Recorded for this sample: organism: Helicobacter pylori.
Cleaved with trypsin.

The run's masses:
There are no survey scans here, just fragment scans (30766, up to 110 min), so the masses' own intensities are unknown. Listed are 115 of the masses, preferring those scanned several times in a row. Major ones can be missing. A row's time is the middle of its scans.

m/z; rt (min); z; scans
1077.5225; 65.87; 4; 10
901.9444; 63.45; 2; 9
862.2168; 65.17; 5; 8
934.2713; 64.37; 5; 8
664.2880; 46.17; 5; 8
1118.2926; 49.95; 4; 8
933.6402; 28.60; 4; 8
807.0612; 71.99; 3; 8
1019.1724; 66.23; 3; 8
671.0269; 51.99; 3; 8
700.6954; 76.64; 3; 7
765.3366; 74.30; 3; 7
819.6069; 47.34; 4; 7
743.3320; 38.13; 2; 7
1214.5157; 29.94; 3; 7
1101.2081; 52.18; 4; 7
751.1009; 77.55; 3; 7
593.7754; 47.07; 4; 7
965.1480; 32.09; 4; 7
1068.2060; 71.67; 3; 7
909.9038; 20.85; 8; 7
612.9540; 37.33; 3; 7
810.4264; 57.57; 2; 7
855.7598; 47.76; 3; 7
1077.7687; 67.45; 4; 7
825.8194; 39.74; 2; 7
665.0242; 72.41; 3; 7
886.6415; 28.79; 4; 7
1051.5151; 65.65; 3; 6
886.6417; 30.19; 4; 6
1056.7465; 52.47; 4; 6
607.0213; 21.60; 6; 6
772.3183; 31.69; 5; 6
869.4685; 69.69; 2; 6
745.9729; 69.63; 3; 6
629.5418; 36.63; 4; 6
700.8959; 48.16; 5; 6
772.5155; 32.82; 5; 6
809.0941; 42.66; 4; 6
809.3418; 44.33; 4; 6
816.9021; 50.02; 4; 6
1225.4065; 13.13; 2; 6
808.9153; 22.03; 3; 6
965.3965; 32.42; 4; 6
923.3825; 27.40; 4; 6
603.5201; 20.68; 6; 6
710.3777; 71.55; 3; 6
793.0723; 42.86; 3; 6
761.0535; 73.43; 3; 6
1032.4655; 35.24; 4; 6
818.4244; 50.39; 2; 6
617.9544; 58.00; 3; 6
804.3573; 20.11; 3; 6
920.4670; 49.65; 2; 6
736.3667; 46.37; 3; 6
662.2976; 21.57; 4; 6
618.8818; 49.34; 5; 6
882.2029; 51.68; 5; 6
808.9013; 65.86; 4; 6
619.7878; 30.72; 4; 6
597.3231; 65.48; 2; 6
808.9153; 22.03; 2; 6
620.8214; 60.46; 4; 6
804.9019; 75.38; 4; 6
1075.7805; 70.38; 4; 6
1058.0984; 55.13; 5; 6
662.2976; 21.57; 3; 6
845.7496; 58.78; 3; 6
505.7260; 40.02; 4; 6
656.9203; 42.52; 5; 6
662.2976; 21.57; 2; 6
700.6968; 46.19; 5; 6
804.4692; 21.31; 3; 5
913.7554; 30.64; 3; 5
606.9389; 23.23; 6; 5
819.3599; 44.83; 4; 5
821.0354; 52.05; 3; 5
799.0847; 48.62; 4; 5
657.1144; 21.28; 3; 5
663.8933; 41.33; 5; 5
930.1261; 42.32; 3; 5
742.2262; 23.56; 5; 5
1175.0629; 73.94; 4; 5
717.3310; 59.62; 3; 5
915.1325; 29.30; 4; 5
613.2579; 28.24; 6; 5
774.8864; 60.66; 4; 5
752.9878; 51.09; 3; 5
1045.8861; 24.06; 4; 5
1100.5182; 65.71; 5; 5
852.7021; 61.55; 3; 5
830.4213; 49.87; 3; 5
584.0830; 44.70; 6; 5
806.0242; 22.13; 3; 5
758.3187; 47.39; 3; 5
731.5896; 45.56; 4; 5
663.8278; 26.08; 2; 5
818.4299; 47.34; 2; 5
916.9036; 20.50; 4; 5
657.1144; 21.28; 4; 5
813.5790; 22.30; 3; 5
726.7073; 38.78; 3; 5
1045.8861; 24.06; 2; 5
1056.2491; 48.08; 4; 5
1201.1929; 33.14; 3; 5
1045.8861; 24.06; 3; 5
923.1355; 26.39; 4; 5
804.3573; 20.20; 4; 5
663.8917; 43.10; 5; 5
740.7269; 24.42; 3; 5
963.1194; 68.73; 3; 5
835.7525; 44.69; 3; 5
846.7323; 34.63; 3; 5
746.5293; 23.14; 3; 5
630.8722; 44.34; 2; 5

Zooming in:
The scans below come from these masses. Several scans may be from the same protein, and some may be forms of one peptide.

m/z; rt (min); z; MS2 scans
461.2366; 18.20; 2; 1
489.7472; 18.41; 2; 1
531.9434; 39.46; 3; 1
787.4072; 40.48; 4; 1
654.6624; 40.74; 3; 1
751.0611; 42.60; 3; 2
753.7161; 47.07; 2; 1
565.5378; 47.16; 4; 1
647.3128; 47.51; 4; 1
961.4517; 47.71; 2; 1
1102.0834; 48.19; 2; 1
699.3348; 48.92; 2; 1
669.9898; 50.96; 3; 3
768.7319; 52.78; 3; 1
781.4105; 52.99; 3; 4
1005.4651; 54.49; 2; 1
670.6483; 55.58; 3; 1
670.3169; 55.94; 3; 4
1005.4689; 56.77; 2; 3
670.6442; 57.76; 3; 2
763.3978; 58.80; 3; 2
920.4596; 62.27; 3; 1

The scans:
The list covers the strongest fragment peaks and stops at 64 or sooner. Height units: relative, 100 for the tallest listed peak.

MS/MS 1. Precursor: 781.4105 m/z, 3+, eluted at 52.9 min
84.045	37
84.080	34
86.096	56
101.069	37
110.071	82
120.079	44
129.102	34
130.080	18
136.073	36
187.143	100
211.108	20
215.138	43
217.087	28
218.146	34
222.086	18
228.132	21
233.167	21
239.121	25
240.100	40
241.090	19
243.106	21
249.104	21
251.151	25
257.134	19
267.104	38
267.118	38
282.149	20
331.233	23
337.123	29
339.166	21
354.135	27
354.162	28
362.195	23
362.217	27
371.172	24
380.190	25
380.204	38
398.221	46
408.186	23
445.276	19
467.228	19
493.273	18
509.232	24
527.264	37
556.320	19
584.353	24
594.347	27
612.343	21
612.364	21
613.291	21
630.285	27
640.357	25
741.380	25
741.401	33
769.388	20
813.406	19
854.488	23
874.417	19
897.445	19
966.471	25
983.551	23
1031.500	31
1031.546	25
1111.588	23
Assignment: TLFIHELEQSLNSEQQNLAK
Certainty: 0.99
Assignments: 84.045 is E-H2O immonium, 84.080 is K-NH3 immonium, 86.096 is L/I immonium, 101.069 is y(2)-NH3++, 110.071 is H immonium, 120.079 is F immonium, 129.102 is y(1)-H2O, 187.143 is a(2), 215.138 is b(2), 218.146 is y(2), 331.233 is y(3), 362.195 is b(6)-H2O++, 362.217 is b(3), 371.172 is internal QQN, 380.190 is internal IHE, 398.221 is internal FIH, 445.276 is y(4), 493.273 is internal IHEL, 509.232 is internal HELE, 527.264 is internal FIHE, 556.320 is y(5)-NH3, 584.353 is a(5), 594.347 is b(5)-H2O, 612.343 is b(5), 741.401 is b(6), 813.406 is y(7)-NH3, 854.488 is b(7), 983.551 is b(8), 1031.500 is y(9), 1111.588 is b(9)

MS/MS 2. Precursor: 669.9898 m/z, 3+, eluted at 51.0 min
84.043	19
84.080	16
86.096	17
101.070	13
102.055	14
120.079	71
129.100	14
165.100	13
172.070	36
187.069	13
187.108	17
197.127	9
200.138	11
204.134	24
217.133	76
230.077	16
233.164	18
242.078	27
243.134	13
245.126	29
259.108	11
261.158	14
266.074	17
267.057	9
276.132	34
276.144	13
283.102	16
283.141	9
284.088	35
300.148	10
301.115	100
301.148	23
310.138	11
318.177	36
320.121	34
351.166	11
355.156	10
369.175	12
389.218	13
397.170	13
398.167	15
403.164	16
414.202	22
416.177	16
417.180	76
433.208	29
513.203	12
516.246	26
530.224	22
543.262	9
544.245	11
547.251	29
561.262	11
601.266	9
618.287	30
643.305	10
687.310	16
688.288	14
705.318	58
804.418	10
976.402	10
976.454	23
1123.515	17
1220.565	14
Assignment: NGELFQVPFGDVSANDNGK
Certainty: 0.99
Assignments: 84.043 is E-H2O immonium, 84.080 is K-NH3 immonium, 86.096 is L/I immonium, 101.070 is Q immonium, 102.055 is E immonium, 120.079 is F immonium, 129.100 is y(1)-H2O, 172.070 is b(2), 187.069 is internal GE, 187.108 is y(2)-NH3, 197.127 is internal VP, 204.134 is y(2), 217.133 is internal PF-CO, 230.077 is internal ND, 233.164 is internal LF-CO, 243.134 is internal EL, 245.126 is internal PF, 261.158 is internal LF, 276.132 is internal FQ, 283.102 is b(3)-H2O, 284.088 is b(3)-NH3, 301.115 is b(3), 301.148 is y(3)-NH3, 318.177 is y(3), 320.121 is internal FGD, 389.218 is internal LFQ, 397.170 is b(4)-NH3, 414.202 is b(4), 416.177 is y(4)-NH3, 417.180 is internal PFGD, 433.208 is y(4), 516.246 is internal PFGDV, 530.224 is y(5)-NH3, 543.262 is b(5)-H2O, 544.245 is b(5)-NH3, 547.251 is y(5), 561.262 is b(5), 601.266 is y(6)-NH3, 618.287 is y(6), 687.310 is y(7)-H2O, 688.288 is y(7)-NH3, 705.318 is y(7), 976.454 is y(10), 1123.515 is y(11), 1220.565 is y(12)

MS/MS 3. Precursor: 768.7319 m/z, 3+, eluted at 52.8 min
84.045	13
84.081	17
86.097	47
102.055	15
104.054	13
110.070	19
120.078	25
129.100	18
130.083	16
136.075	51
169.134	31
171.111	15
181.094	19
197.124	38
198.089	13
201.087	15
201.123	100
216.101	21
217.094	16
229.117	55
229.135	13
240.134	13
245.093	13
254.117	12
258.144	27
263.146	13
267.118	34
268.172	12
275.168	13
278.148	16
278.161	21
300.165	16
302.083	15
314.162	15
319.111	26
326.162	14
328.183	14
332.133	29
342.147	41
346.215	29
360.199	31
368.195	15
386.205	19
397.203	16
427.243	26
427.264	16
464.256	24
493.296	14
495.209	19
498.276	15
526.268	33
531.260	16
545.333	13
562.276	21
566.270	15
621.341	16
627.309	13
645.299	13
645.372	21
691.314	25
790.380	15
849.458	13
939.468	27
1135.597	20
Assignment: DLVNTPPM[+15.9949]IATPVYMAEVAQK
Certainty: 0.85
Assignments: 84.045 is E-H2O immonium, 84.081 is K-NH3 immonium, 86.097 is L/I immonium, 102.055 is E immonium, 104.054 is M immonium, 130.083 is y(1)-NH3, 136.075 is Y immonium, 201.123 is a(2), 229.117 is b(2), 258.144 is y(2)-NH3, 275.168 is y(2), 328.183 is b(3), 332.133 is internal MAE, 342.147 is internal PPM[+15.9949], 346.215 is y(3), 360.199 is internal PVY, 427.264 is y(4)-H2O, 526.268 is b(5)-NH3, 562.276 is internal PVYMA, 645.372 is y(6), 691.314 is internal PVYMAE, 939.468 is y(8), 1135.597 is y(10)

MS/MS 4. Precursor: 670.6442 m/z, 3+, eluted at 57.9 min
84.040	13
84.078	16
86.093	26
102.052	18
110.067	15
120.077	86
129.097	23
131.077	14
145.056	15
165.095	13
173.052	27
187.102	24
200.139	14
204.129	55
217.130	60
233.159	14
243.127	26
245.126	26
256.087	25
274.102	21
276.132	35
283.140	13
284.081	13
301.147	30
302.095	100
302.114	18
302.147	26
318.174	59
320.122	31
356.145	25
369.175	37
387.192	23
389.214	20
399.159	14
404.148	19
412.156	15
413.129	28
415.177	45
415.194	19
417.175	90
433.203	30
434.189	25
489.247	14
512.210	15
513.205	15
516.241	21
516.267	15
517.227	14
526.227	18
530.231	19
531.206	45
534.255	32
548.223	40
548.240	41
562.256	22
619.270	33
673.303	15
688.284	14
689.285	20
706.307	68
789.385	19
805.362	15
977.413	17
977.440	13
Assignment: N[+0.9840]GELFQVPFGDVSANDDGK
Certainty: 0.98
Assignments: 84.078 is K-NH3 immonium, 86.093 is L/I immonium, 102.052 is E immonium, 120.077 is F immonium, 145.056 is a(2), 173.052 is b(2), 187.102 is y(2)-NH3, 204.129 is y(2), 217.130 is internal PF-CO, 245.126 is internal PF, 274.102 is a(3), 276.132 is internal FQ, 284.081 is b(3)-H2O, 301.147 is y(3)-H2O, 302.095 is b(3), 302.147 is y(3)-NH3, 320.122 is internal FGD, 389.214 is internal LFQ, 415.177 is b(4), 417.175 is y(4)-NH3, 434.189 is y(4), 516.241 is internal PFGDV, 530.231 is y(5)-H2O, 531.206 is y(5)-NH3, 534.255 is a(5), 548.223 is y(5), 562.256 is b(5), 619.270 is y(6), 673.303 is b(6)-NH3, 688.284 is y(7)-H2O, 689.285 is y(7)-NH3, 706.307 is y(7), 789.385 is b(7), 805.362 is y(8), 977.413 is y(10)

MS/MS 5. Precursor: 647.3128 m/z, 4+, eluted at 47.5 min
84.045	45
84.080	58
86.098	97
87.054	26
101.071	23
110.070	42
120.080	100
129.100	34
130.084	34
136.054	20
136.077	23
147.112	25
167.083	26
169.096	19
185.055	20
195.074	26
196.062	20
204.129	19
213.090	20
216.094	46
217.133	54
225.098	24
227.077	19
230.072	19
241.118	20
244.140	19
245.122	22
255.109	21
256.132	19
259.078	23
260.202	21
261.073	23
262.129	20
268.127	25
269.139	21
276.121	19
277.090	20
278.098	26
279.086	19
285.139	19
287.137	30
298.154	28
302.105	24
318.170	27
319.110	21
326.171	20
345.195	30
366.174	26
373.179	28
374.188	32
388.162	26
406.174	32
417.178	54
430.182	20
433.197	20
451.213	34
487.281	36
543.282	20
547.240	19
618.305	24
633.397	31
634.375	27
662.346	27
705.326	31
Compared with scan 2, the neutral mass is about 578.27 Da heavier. The peaks in common include that scan's y(2), y(3), y(4), y(5) and y(7).
Assignment: TNAYKN[+0.9840]GELFQVPFGDVSANDNGK
Certainty: 0.60
Next best: TNAYKNGELFQVPFGDVSANDNGK picked at isotope +1 [0.10]
Assignments for the first candidate: 84.045 is E-H2O immonium, 84.080 is K-NH3 immonium, 86.098 is L/I immonium, 87.054 is N immonium, 101.071 is Q immonium, 120.080 is F immonium, 129.100 is y(1)-H2O, 130.084 is y(1)-NH3, 136.077 is Y immonium, 147.112 is y(1), 204.129 is y(2), 216.094 is b(2), 287.137 is b(3), 318.170 is y(3), 417.178 is internal PFGD, 430.182 is internal KN[+0.9840]GE, 433.197 is y(4), 451.213 is y(9)-H2O++, 547.240 is y(5), 618.305 is y(6), 705.326 is y(7)

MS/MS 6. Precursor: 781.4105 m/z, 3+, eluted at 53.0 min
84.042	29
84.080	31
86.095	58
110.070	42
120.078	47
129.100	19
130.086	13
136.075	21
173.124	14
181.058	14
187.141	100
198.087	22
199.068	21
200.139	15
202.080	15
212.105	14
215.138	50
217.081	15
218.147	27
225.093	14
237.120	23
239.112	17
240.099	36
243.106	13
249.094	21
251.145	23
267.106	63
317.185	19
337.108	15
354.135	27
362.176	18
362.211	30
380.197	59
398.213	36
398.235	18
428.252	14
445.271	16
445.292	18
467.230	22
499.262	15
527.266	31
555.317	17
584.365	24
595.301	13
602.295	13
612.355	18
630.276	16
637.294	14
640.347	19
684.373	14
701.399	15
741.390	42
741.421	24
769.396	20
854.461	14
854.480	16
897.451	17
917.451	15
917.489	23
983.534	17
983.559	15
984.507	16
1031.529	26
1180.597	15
Same precursor as scan 1 and at about the same time. Recurring here: scan 1's b(2), b(3), b(5), b(6), b(7), b(8), y(2) and y(4).
Assignment: TLFIHELEQSLNSEQQNLAK
Certainty: 0.99
Assignments: 84.042 is E-H2O immonium, 84.080 is K-NH3 immonium, 86.095 is L/I immonium, 110.070 is H immonium, 120.078 is F immonium, 129.100 is y(1)-H2O, 130.086 is y(1)-NH3, 187.141 is a(2), 200.139 is y(2)-H2O, 215.138 is b(2), 218.147 is y(2), 362.211 is b(3), 380.197 is internal IHE, 428.252 is y(4)-NH3, 445.271 is y(4), 527.266 is internal FIHE, 584.365 is a(5), 612.355 is b(5), 684.373 is y(6)-NH3, 701.399 is y(6), 741.390 is b(6), 854.480 is b(7), 917.451 is y(8), 983.534 is b(8), 1031.529 is y(9), 1180.597 is b(10)-H2O

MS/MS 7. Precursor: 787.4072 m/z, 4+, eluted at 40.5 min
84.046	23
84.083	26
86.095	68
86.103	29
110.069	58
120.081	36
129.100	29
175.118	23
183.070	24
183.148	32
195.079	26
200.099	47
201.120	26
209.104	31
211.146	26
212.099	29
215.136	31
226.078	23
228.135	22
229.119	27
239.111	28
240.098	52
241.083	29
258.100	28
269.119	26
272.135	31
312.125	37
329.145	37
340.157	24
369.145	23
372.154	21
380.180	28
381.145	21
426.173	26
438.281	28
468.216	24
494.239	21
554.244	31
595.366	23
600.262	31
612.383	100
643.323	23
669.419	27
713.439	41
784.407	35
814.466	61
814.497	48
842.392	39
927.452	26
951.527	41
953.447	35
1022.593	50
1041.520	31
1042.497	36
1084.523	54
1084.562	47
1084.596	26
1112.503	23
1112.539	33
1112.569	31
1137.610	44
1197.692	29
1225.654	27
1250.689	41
Assignment: AQEVAREEKAIQQENATIDAHTTPLINR
Certainty: 0.90
Assignments: 84.046 is E-H2O immonium, 84.083 is K-NH3 immonium, 86.095 is L/I immonium, 110.069 is H immonium, 175.118 is y(1), 183.070 is b(2)-NH3, 200.099 is b(2), 272.135 is y(2)-NH3, 312.125 is b(3)-NH3, 329.145 is b(3), 340.157 is internal HTT, 372.154 is internal QEN, 595.366 is y(5)-NH3, 612.383 is y(5), 713.439 is y(6), 784.407 is b(7), 814.466 is y(7), 951.527 is y(8), 1022.593 is y(9), 1041.520 is b(9), 1084.562 is a(10), 1112.569 is b(10), 1137.610 is y(10), 1225.654 is b(11), 1250.689 is y(11)

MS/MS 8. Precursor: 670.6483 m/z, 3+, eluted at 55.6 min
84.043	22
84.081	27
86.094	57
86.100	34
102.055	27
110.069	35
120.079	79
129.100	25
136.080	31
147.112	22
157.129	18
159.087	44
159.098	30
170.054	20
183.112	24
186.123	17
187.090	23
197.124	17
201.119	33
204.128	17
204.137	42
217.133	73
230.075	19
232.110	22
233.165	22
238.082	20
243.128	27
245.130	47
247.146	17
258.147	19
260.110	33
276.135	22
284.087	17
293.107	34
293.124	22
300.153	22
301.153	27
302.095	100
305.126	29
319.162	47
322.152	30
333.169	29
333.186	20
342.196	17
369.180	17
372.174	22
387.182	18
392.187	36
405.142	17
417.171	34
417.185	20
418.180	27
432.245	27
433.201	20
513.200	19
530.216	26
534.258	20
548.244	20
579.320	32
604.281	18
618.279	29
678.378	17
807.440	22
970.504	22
Assignment: N[+0.9840]GELFQVPFGDVSANDDGK
Certainty: 0.65
Assignments: 84.043 is E-H2O immonium, 84.081 is K-NH3 immonium, 86.094 is L/I immonium, 102.055 is E immonium, 120.079 is F immonium, 129.100 is y(1)-H2O, 147.112 is y(1), 186.123 is y(2)-H2O, 204.137 is y(2), 258.147 is internal VSA, 284.087 is b(3)-H2O, 300.153 is internal GEL, 301.153 is y(3)-H2O, 302.095 is b(3), 319.162 is y(3), 417.171 is y(4)-NH3, 530.216 is y(5)-H2O, 548.244 is y(5)

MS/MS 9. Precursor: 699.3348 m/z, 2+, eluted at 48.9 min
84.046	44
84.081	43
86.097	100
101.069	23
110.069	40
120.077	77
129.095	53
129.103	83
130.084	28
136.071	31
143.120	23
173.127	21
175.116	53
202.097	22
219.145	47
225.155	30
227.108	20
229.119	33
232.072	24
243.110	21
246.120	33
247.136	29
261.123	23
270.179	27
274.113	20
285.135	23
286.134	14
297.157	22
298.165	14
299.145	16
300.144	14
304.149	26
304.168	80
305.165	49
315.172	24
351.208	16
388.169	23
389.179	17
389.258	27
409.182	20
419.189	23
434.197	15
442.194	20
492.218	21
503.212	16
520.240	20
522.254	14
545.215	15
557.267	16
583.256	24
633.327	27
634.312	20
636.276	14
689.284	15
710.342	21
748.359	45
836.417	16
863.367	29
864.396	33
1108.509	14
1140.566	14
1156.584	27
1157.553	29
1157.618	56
Assignment: KGAYESESELER
Certainty: 0.90
Assignments: 84.046 is E-H2O immonium, 84.081 is K-NH3 immonium, 86.097 is L/I immonium, 175.116 is y(1), 304.168 is y(2), 633.327 is y(5), 636.276 is b(6)

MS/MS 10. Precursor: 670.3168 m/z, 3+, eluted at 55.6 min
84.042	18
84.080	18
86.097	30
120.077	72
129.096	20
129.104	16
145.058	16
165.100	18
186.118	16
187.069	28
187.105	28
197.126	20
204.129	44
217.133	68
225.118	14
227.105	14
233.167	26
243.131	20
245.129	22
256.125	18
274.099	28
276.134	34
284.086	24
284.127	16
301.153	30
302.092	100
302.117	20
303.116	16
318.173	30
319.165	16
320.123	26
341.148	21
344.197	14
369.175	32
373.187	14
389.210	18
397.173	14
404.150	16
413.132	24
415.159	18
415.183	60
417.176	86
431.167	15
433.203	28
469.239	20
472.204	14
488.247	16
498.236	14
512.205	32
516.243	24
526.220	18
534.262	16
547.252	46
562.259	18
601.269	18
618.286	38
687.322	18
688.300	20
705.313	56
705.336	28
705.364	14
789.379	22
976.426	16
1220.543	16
Relative to scan 2, the neutral mass is about 0.98 Da heavier. Shared peaks include scan 2's y(2), y(3), y(4), y(5), y(6), y(7) and y(12). Moved by the same mass: scan 2's b(3) to 302.092, b(4) to 415.183.
Assignment: N[+0.9840]GELFQVPFGDVSANDNGK
Certainty: 0.98
Assignments: 84.042 is E-H2O immonium, 84.080 is K-NH3 immonium, 86.097 is L/I immonium, 129.104 is y(1)-H2O, 145.058 is a(2), 187.069 is internal GE, 187.105 is y(2)-NH3, 197.126 is internal VP, 204.129 is y(2), 217.133 is internal PF-CO, 225.118 is internal EL-H2O, 243.131 is internal EL, 245.129 is internal PF, 274.099 is a(3), 276.134 is internal FQ, 284.086 is b(3)-H2O, 301.153 is y(3)-NH3, 302.092 is b(3), 318.173 is y(3), 320.123 is internal FGD, 344.197 is internal VPF, 389.210 is internal LFQ, 397.173 is b(4)-H2O, 415.159 is internal ANDN, 415.183 is b(4), 417.176 is internal PFGD, 433.203 is y(4), 516.243 is internal PFGDV, 534.262 is a(5), 547.252 is y(5), 562.259 is b(5), 601.269 is y(6)-NH3, 618.286 is y(6), 687.322 is y(7)-H2O, 688.300 is y(7)-NH3, 705.313 is y(7), 789.379 is b(7), 976.426 is y(10), 1220.543 is y(12)

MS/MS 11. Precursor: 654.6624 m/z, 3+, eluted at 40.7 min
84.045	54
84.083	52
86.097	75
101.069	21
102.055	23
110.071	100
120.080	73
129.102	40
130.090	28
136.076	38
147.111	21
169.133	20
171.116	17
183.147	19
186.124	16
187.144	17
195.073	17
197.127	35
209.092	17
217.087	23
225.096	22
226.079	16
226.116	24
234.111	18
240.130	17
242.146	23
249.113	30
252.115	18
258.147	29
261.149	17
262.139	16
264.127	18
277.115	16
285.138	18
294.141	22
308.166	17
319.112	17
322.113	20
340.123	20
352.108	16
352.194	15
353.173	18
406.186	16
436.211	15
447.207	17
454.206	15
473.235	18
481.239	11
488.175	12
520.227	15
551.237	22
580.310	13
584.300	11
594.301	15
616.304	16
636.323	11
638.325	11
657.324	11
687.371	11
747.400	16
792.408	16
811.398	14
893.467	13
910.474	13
Assignment: LGSIAGTYSYPGGNVYGASK
Certainty: 0.45
Assignments: 84.083 is K-NH3 immonium, 86.097 is L/I immonium, 129.102 is y(1)-H2O, 130.090 is y(1)-NH3, 136.076 is Y immonium, 147.111 is y(1), 171.116 is b(2), 240.130 is b(3)-H2O, 258.147 is b(3)

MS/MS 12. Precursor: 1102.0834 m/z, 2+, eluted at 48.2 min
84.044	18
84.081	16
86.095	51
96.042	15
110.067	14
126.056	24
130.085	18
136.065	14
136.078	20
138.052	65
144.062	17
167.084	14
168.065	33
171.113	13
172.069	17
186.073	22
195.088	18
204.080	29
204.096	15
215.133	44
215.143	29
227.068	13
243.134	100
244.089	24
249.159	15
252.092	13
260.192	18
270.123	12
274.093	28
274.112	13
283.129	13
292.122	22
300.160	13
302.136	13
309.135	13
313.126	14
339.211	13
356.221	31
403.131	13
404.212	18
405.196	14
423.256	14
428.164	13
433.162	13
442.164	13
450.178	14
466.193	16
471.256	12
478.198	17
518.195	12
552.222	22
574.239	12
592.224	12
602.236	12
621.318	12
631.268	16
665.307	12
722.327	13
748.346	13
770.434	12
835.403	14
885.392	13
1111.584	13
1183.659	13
Assignment: IELIGNENHGLYLADQYIK
Certainty: 0.90
Assignments: 84.044 is E-H2O immonium, 84.081 is K-NH3 immonium, 86.095 is L/I immonium, 130.085 is y(1)-NH3, 136.078 is Y immonium, 215.143 is a(2), 243.134 is b(2), 260.192 is y(2), 300.160 is internal LAD, 309.135 is internal NHG, 356.221 is b(3), 423.256 is y(3), 478.198 is internal ADQY, 1183.659 is y(10)

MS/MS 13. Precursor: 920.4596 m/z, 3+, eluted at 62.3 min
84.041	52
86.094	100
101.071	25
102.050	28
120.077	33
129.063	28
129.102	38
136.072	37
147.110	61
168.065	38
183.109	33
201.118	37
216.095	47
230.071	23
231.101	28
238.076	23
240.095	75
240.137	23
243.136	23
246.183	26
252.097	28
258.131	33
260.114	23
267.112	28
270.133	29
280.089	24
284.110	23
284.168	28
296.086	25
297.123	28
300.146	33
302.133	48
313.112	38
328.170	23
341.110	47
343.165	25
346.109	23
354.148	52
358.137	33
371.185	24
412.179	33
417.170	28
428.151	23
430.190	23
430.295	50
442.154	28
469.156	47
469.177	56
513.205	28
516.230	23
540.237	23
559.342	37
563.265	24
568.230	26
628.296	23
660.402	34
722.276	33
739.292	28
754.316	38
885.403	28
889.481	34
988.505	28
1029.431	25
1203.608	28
Assignment: EQGGDVDALIEQMGLSQVNDTEAIVK
Certainty: 0.90
Assignments: 84.041 is E-H2O immonium, 86.094 is L/I immonium, 101.071 is Q immonium, 102.050 is a(1), 129.102 is y(1)-H2O, 147.110 is y(1), 240.095 is b(2)-H2O, 246.183 is y(2), 297.123 is b(3)-H2O, 302.133 is internal TEA, 354.148 is b(4)-H2O, 358.137 is internal QGGD, 371.185 is internal IEQ, 430.190 is internal VNDT, 430.295 is y(4), 469.177 is b(5)-H2O, 559.342 is y(5), 568.230 is b(6)-H2O, 660.402 is y(6), 754.316 is b(8)-H2O, 885.403 is b(9), 889.481 is y(8), 988.505 is y(9), 1203.608 is y(11)

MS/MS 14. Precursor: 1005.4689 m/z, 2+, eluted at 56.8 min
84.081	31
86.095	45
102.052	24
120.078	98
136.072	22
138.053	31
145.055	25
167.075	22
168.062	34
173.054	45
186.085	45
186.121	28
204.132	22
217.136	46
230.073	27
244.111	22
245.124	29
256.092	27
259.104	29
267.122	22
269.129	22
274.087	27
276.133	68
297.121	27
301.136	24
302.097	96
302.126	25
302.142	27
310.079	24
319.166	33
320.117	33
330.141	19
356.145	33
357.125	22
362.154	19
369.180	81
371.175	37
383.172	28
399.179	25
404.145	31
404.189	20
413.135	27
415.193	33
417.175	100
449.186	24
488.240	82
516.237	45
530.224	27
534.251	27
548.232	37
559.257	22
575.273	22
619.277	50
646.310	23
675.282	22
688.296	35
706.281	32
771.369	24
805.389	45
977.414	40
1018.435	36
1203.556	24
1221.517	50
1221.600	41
The same neutral mass as scan 4, at another charge. Recurring here: scan 4's b(2), b(3), y(2), y(5), y(6) and y(10).
Assignment: N[+0.9840]GELFQVPFGDVSANDDGK
Certainty: 0.98
Assignments: 84.081 is K-NH3 immonium, 86.095 is L/I immonium, 102.052 is E immonium, 145.055 is a(2), 173.054 is b(2), 186.121 is y(2)-H2O, 204.132 is y(2), 302.097 is b(3), 302.142 is y(3)-NH3, 319.166 is y(3), 415.193 is b(4), 417.175 is y(4)-NH3, 516.237 is internal PFGDV, 530.224 is y(5)-H2O, 548.232 is y(5), 619.277 is y(6), 688.296 is y(7)-H2O, 706.281 is y(7), 771.369 is b(7)-H2O, 805.389 is y(8), 977.414 is y(10), 1203.556 is y(12)-H2O, 1221.517 is y(12)

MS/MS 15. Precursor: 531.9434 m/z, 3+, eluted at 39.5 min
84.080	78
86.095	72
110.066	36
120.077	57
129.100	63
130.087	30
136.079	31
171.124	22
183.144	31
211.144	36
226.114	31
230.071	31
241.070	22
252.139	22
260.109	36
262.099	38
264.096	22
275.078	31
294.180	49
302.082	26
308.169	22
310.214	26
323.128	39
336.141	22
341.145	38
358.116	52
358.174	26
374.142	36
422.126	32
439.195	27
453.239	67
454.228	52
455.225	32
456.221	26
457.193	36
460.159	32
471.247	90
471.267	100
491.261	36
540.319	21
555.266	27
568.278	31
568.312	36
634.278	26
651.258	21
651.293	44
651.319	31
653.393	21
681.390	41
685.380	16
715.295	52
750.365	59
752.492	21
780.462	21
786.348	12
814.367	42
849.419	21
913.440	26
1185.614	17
Assignment: DNKLPIVVC[+57.0215]NM[+15.9949]FK
Certainty: 0.99
Assignments: 84.080 is K-NH3 immonium, 86.095 is L/I immonium, 129.100 is y(1)-H2O, 130.087 is y(1)-NH3, 230.071 is b(2), 294.180 is y(2), 310.214 is internal PIV, 341.145 is b(3)-NH3, 358.174 is b(3), 453.239 is b(4)-H2O, 454.228 is b(4)-NH3, 455.225 is b(4)-NH3 isotope, 471.247 is b(4), 491.261 is y(4)-CH4SO, 540.319 is a(5), 555.266 is y(4), 568.312 is b(5), 651.293 is y(5)-CH4SO, 653.393 is a(6), 681.390 is b(6), 715.295 is y(5), 750.365 is y(6)-CH4SO, 780.462 is b(7), 814.367 is y(6), 913.440 is y(7)

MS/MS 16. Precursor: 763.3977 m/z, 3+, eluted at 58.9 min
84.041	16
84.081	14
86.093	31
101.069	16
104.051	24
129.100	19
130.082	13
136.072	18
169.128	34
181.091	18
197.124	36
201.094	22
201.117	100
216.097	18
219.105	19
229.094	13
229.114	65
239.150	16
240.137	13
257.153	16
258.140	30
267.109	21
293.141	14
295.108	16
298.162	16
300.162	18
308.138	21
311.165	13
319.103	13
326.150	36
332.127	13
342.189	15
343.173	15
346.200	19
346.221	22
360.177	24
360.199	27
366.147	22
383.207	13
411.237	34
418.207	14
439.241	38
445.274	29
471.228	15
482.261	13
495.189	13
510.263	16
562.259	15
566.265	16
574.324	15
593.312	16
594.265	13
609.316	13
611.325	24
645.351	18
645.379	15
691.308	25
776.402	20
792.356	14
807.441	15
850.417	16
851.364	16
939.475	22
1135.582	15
Against scan 3, the neutral mass is about 16.00 Da lighter. Recurring here: that scan's b(2), y(8) and y(10).
Assignment: DLVNTPPMIATPVYMAEVAQK
Certainty: 0.90
Assignments: 84.081 is K-NH3 immonium, 101.069 is Q immonium, 104.051 is M immonium, 129.100 is y(1)-H2O, 130.082 is y(1)-NH3, 201.117 is a(2), 229.114 is b(2), 258.140 is y(2)-NH3, 326.150 is internal PPM, 332.127 is internal MAE, 342.189 is internal PMI, 346.200 is y(3), 366.147 is internal YMA, 439.241 is internal PPMI, 445.274 is y(4), 495.189 is internal YMAE, 574.324 is y(5), 611.325 is internal PPMIAT, 645.351 is y(6), 691.308 is internal PVYMAE, 776.402 is y(7), 850.417 is b(8)-H2O, 851.364 is b(8)-NH3, 939.475 is y(8), 1135.582 is y(10)

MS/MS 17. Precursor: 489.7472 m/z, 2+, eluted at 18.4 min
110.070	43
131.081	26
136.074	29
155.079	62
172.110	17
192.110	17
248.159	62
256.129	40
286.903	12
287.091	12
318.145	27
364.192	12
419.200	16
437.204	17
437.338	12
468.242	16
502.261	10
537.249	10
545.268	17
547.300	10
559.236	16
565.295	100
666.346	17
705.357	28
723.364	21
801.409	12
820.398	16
Assignment: GTPGTPGYTK
Certainty: 0.99
Assignments: 131.081 is a(2), 136.074 is Y immonium, 155.079 is internal PG, 248.159 is y(2), 256.129 is b(3), 318.145 is internal PGY, 468.242 is y(4), 565.295 is y(5), 666.346 is y(6), 705.357 is y(7)-H2O, 723.364 is y(7)

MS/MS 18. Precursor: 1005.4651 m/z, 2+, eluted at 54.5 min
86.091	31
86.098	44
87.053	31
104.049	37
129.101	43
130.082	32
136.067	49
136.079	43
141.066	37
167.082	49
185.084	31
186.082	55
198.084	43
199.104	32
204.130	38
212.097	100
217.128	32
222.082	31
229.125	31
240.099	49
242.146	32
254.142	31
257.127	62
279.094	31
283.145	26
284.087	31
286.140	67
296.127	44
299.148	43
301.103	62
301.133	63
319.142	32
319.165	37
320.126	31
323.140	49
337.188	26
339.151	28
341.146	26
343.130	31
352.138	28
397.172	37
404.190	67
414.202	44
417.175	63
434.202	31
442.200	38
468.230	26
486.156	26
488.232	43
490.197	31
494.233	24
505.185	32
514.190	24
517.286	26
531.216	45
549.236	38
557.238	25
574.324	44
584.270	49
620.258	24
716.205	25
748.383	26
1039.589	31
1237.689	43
Assignment: NGELFQVPFGDVSAN[+0.9840]DDGK
Certainty: 0.80
Assignments: 86.098 is L/I immonium, 87.053 is a(1), 129.101 is y(1)-H2O, 130.082 is y(1)-NH3, 204.130 is y(2), 284.087 is b(3)-NH3, 301.103 is b(3), 319.165 is y(3), 320.126 is internal FGD, 397.172 is b(4)-NH3, 414.202 is b(4), 417.175 is y(4)-NH3, 434.202 is y(4), 531.216 is y(5)-H2O, 549.236 is y(5), 620.258 is y(6)

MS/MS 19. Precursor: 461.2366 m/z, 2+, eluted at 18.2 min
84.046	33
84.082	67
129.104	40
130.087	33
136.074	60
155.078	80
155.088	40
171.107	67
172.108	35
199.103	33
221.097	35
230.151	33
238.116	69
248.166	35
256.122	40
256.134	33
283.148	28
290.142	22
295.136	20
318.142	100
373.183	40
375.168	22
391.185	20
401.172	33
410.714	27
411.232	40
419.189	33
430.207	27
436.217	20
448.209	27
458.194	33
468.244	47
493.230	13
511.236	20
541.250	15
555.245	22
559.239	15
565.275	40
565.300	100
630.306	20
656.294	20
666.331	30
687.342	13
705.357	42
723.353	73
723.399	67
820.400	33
Relative to scan 17, the neutral mass is about 57.02 Da lighter. The peaks in common include scan 17's y(2), y(4), y(5), y(6) and y(7). Shifted by that mass: scan 17's b(3) to 199.103 (b(2) here).
Assignment: TPGTPGYTK
Certainty: 0.99
Assignments: 84.082 is K-NH3 immonium, 129.104 is y(1)-H2O, 130.087 is y(1)-NH3, 136.074 is Y immonium, 155.078 is internal PG, 171.107 is a(2), 199.103 is b(2), 230.151 is y(2)-H2O, 238.116 is b(3)-H2O, 248.166 is y(2), 256.122 is internal PGT, 256.134 is b(3), 283.148 is y(5)++, 318.142 is internal PGY, 410.714 is y(8)++, 411.232 is y(3), 419.189 is internal TPGY, 436.217 is b(5)-H2O, 468.244 is y(4), 493.230 is b(6)-H2O, 511.236 is b(6), 565.300 is y(5), 656.294 is b(7)-H2O, 666.331 is y(6), 705.357 is y(7)-H2O, 723.353 is y(7), 820.400 is y(8)

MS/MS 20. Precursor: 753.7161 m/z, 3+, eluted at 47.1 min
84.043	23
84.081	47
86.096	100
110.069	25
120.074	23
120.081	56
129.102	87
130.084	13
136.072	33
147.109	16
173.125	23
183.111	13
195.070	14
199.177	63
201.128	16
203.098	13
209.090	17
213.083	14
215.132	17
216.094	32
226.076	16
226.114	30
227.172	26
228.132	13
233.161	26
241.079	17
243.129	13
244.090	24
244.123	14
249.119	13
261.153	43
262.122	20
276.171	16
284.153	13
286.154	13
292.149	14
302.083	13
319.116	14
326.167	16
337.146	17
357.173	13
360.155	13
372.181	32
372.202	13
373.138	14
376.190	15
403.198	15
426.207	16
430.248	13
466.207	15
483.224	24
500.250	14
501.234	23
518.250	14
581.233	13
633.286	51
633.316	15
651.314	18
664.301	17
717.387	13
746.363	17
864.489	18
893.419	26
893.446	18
Assignment: LLETFKYEGEGVFLDQENK
Certainty: 0.90
Assignments: 84.043 is E-H2O immonium, 84.081 is K-NH3 immonium, 86.096 is L/I immonium, 120.081 is F immonium, 129.102 is y(1)-H2O, 130.084 is y(1)-NH3, 136.072 is Y immonium, 147.109 is y(1), 199.177 is a(2), 226.076 is internal GEG-H2O, 227.172 is b(2), 244.090 is internal GEG, 244.123 is y(2)-NH3, 261.153 is y(2), 357.173 is internal LDQ, 372.181 is y(3)-H2O, 373.138 is internal DQE, 500.250 is y(4)-H2O, 501.234 is y(4)-NH3, 518.250 is y(4), 633.286 is y(5), 746.363 is y(6), 893.419 is y(15)-NH3++, 893.446 is y(7)

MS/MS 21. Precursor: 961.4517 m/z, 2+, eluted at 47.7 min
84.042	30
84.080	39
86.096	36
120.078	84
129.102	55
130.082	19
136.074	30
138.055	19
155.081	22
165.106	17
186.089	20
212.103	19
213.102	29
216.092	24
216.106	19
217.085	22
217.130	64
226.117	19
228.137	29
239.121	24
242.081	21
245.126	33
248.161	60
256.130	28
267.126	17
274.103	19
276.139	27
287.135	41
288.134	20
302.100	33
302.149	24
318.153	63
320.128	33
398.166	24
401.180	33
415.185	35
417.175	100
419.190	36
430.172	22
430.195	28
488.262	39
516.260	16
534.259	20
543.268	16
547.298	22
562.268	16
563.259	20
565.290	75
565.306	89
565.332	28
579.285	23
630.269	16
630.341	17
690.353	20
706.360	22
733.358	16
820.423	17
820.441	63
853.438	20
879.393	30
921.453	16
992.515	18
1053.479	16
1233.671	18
Assignment: GQTGGC[+57.0215]QPASGTPGTPGYTK
Certainty: 0.90
Assignments: 84.042 is Q-NH3 immonium, 84.080 is K-NH3 immonium, 129.102 is y(1)-H2O, 130.082 is y(1)-NH3, 136.074 is Y immonium, 186.089 is b(2), 248.161 is y(2), 287.135 is b(3), 401.180 is b(5), 547.298 is y(5)-H2O, 565.290 is y(5), 820.423 is y(8), 921.453 is y(9)

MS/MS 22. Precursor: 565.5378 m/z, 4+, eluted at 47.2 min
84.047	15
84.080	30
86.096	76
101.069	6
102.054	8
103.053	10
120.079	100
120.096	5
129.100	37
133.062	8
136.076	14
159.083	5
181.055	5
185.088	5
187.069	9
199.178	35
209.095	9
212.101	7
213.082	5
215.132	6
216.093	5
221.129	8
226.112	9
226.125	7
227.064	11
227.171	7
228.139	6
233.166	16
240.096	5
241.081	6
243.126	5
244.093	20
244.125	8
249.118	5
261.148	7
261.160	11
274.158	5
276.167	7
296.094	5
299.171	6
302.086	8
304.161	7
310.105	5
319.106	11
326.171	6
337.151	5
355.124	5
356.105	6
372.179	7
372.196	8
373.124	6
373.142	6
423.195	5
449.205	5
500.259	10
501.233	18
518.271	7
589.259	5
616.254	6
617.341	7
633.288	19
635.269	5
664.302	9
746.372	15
The same neutral mass as scan 20, in a different charge state and at about the same time. The peaks in common include that scan's b(2), y(2), y(5) and y(6).
Assignment: LLETFKYEGEGVFLDQENK
Certainty: 0.90
Assignments: 84.047 is E-H2O immonium, 84.080 is K-NH3 immonium, 86.096 is L/I immonium, 101.069 is Q immonium, 102.054 is E immonium, 120.079 is F immonium, 129.100 is y(1)-H2O, 136.076 is Y immonium, 187.069 is internal EG, 199.178 is a(2), 227.171 is b(2), 244.093 is internal DQ, 244.125 is y(2)-NH3, 261.160 is y(2), 355.124 is internal DQE-H2O, 372.196 is y(3)-H2O, 373.142 is internal DQE, 500.259 is y(4)-H2O, 501.233 is y(4)-NH3, 518.271 is y(4), 616.254 is y(5)-NH3, 633.288 is y(5), 746.372 is y(6)

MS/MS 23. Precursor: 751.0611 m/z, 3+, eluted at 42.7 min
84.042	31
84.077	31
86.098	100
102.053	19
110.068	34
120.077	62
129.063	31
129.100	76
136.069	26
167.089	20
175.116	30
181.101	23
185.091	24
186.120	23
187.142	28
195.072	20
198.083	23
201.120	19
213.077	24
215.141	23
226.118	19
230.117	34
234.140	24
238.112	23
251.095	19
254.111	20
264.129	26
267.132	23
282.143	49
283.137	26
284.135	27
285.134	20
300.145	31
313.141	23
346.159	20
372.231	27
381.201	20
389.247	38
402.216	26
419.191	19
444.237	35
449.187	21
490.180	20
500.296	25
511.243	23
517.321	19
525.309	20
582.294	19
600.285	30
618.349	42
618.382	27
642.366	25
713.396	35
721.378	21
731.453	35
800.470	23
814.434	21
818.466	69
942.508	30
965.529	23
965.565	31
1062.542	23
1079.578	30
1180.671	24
Assignment: DGKPTTITGAETNFSLTQTLR
Certainty: 0.99
Assignments: 84.042 is E-H2O immonium, 84.077 is K-NH3 immonium, 86.098 is L/I immonium, 102.053 is E immonium, 120.077 is F immonium, 175.116 is y(1), 186.120 is y(3)-H2O++, 230.117 is internal TGA, 283.137 is b(3)-H2O, 372.231 is y(3)-NH3, 389.247 is y(3), 444.237 is internal LTQT, 500.296 is y(4)-NH3, 517.321 is y(4), 582.294 is b(6)-H2O, 600.285 is b(6), 618.349 is y(5), 713.396 is b(7), 731.453 is y(6), 800.470 is y(7)-H2O, 814.434 is b(8), 818.466 is y(7), 942.508 is b(10), 965.529 is y(8), 1062.542 is y(9)-NH3, 1079.578 is y(9), 1180.671 is y(10)

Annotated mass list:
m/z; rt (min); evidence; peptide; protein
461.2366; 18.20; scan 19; TPGTPGYTK; Outer membrane protein (A0A4Y4WT58)
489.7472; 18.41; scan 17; GTPGTPGYTK; Outer membrane protein (A0A4Y4WT58)
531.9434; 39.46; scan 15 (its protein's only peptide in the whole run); DNKLPIVVC[+57.0215]NM[+15.9949]FK; pyrH (rests on one peptide)
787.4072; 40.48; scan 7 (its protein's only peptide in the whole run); AQEVAREEKAIQQENATIDAHTTPLINR; Lipoprotein (A0A1A9HAA2) (rests on one peptide)
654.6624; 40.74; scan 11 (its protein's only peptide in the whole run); LGSIAGTYSYPGGNVYGASK (only a guess); a variant or close relative of SDR family oxidoreductase (A0ABD7CDL0), if the peptide is right (rests on one peptide)
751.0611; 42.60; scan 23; DGKPTTITGAETNFSLTQTLR; Outer membrane protein (A0A4Y4WT58)
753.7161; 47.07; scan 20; LLETFKYEGEGVFLDQENK; pepA
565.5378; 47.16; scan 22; LLETFKYEGEGVFLDQENK; pepA
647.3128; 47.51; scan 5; TNAYKN[+0.9840]GELFQVPFGDVSANDNGK (uncertain); Outer membrane protein (A0A4Y4WT58), if the peptide is right
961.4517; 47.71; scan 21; GQTGGC[+57.0215]QPASGTPGTPGYTK; Outer membrane protein (A0A4Y4WT58)
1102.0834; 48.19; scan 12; IELIGNENHGLYLADQYIK; a variant or close relative of ftnA
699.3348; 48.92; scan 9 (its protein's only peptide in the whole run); KGAYESESELER; Type I restriction enzyme endonuclease subunit (A0ABD4B4Z8) (rests on one peptide)
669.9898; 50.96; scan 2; NGELFQVPFGDVSANDNGK; Outer membrane protein (A0A4Y4WT58)
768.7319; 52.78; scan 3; DLVNTPPM[+15.9949]IATPVYMAEVAQK; a variant or close relative of pepA
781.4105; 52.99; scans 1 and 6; TLFIHELEQSLNSEQQNLAK; a variant or close relative of Tellurite resistance TerB family protein (A0AB36S2M9)
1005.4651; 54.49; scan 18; NGELFQVPFGDVSAN[+0.9840]DDGK (uncertain); Outer membrane protein (A0A4Y4WT58) (or a close relative), if the peptide is right
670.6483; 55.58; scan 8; N[+0.9840]GELFQVPFGDVSANDDGK (uncertain); Outer membrane protein (A0A4Y4WT58) (or a close relative), if the peptide is right
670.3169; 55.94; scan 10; N[+0.9840]GELFQVPFGDVSANDNGK; Outer membrane protein (A0A4Y4WT58)
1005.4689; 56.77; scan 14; N[+0.9840]GELFQVPFGDVSANDDGK; Outer membrane protein (A0A4Y4WT58) (or a close relative)
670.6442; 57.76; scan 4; N[+0.9840]GELFQVPFGDVSANDDGK; Outer membrane protein (A0A4Y4WT58) (or a close relative)
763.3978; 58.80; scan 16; DLVNTPPMIATPVYMAEVAQK; a variant or close relative of pepA
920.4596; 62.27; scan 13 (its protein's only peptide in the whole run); EQGGDVDALIEQMGLSQVNDTEAIVK; gatB (rests on one peptide)

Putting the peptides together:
- Scans 2, 4, 10, 14, 17, 19, 21 and 23: 6 peptides of Outer membrane protein (B0X69_07355, A0A4Y4WT58). These scans cover residues 86-104, 108-127 and 355-375 of its 388 residues. 1 of the peptides could also come from a close relative. Scans 5, 8 and 18 may belong here too.
- Scans 3, 16, 20 and 22: 2 peptides of Cytosol aminopeptidase (pepA, O25294) or of its close relatives.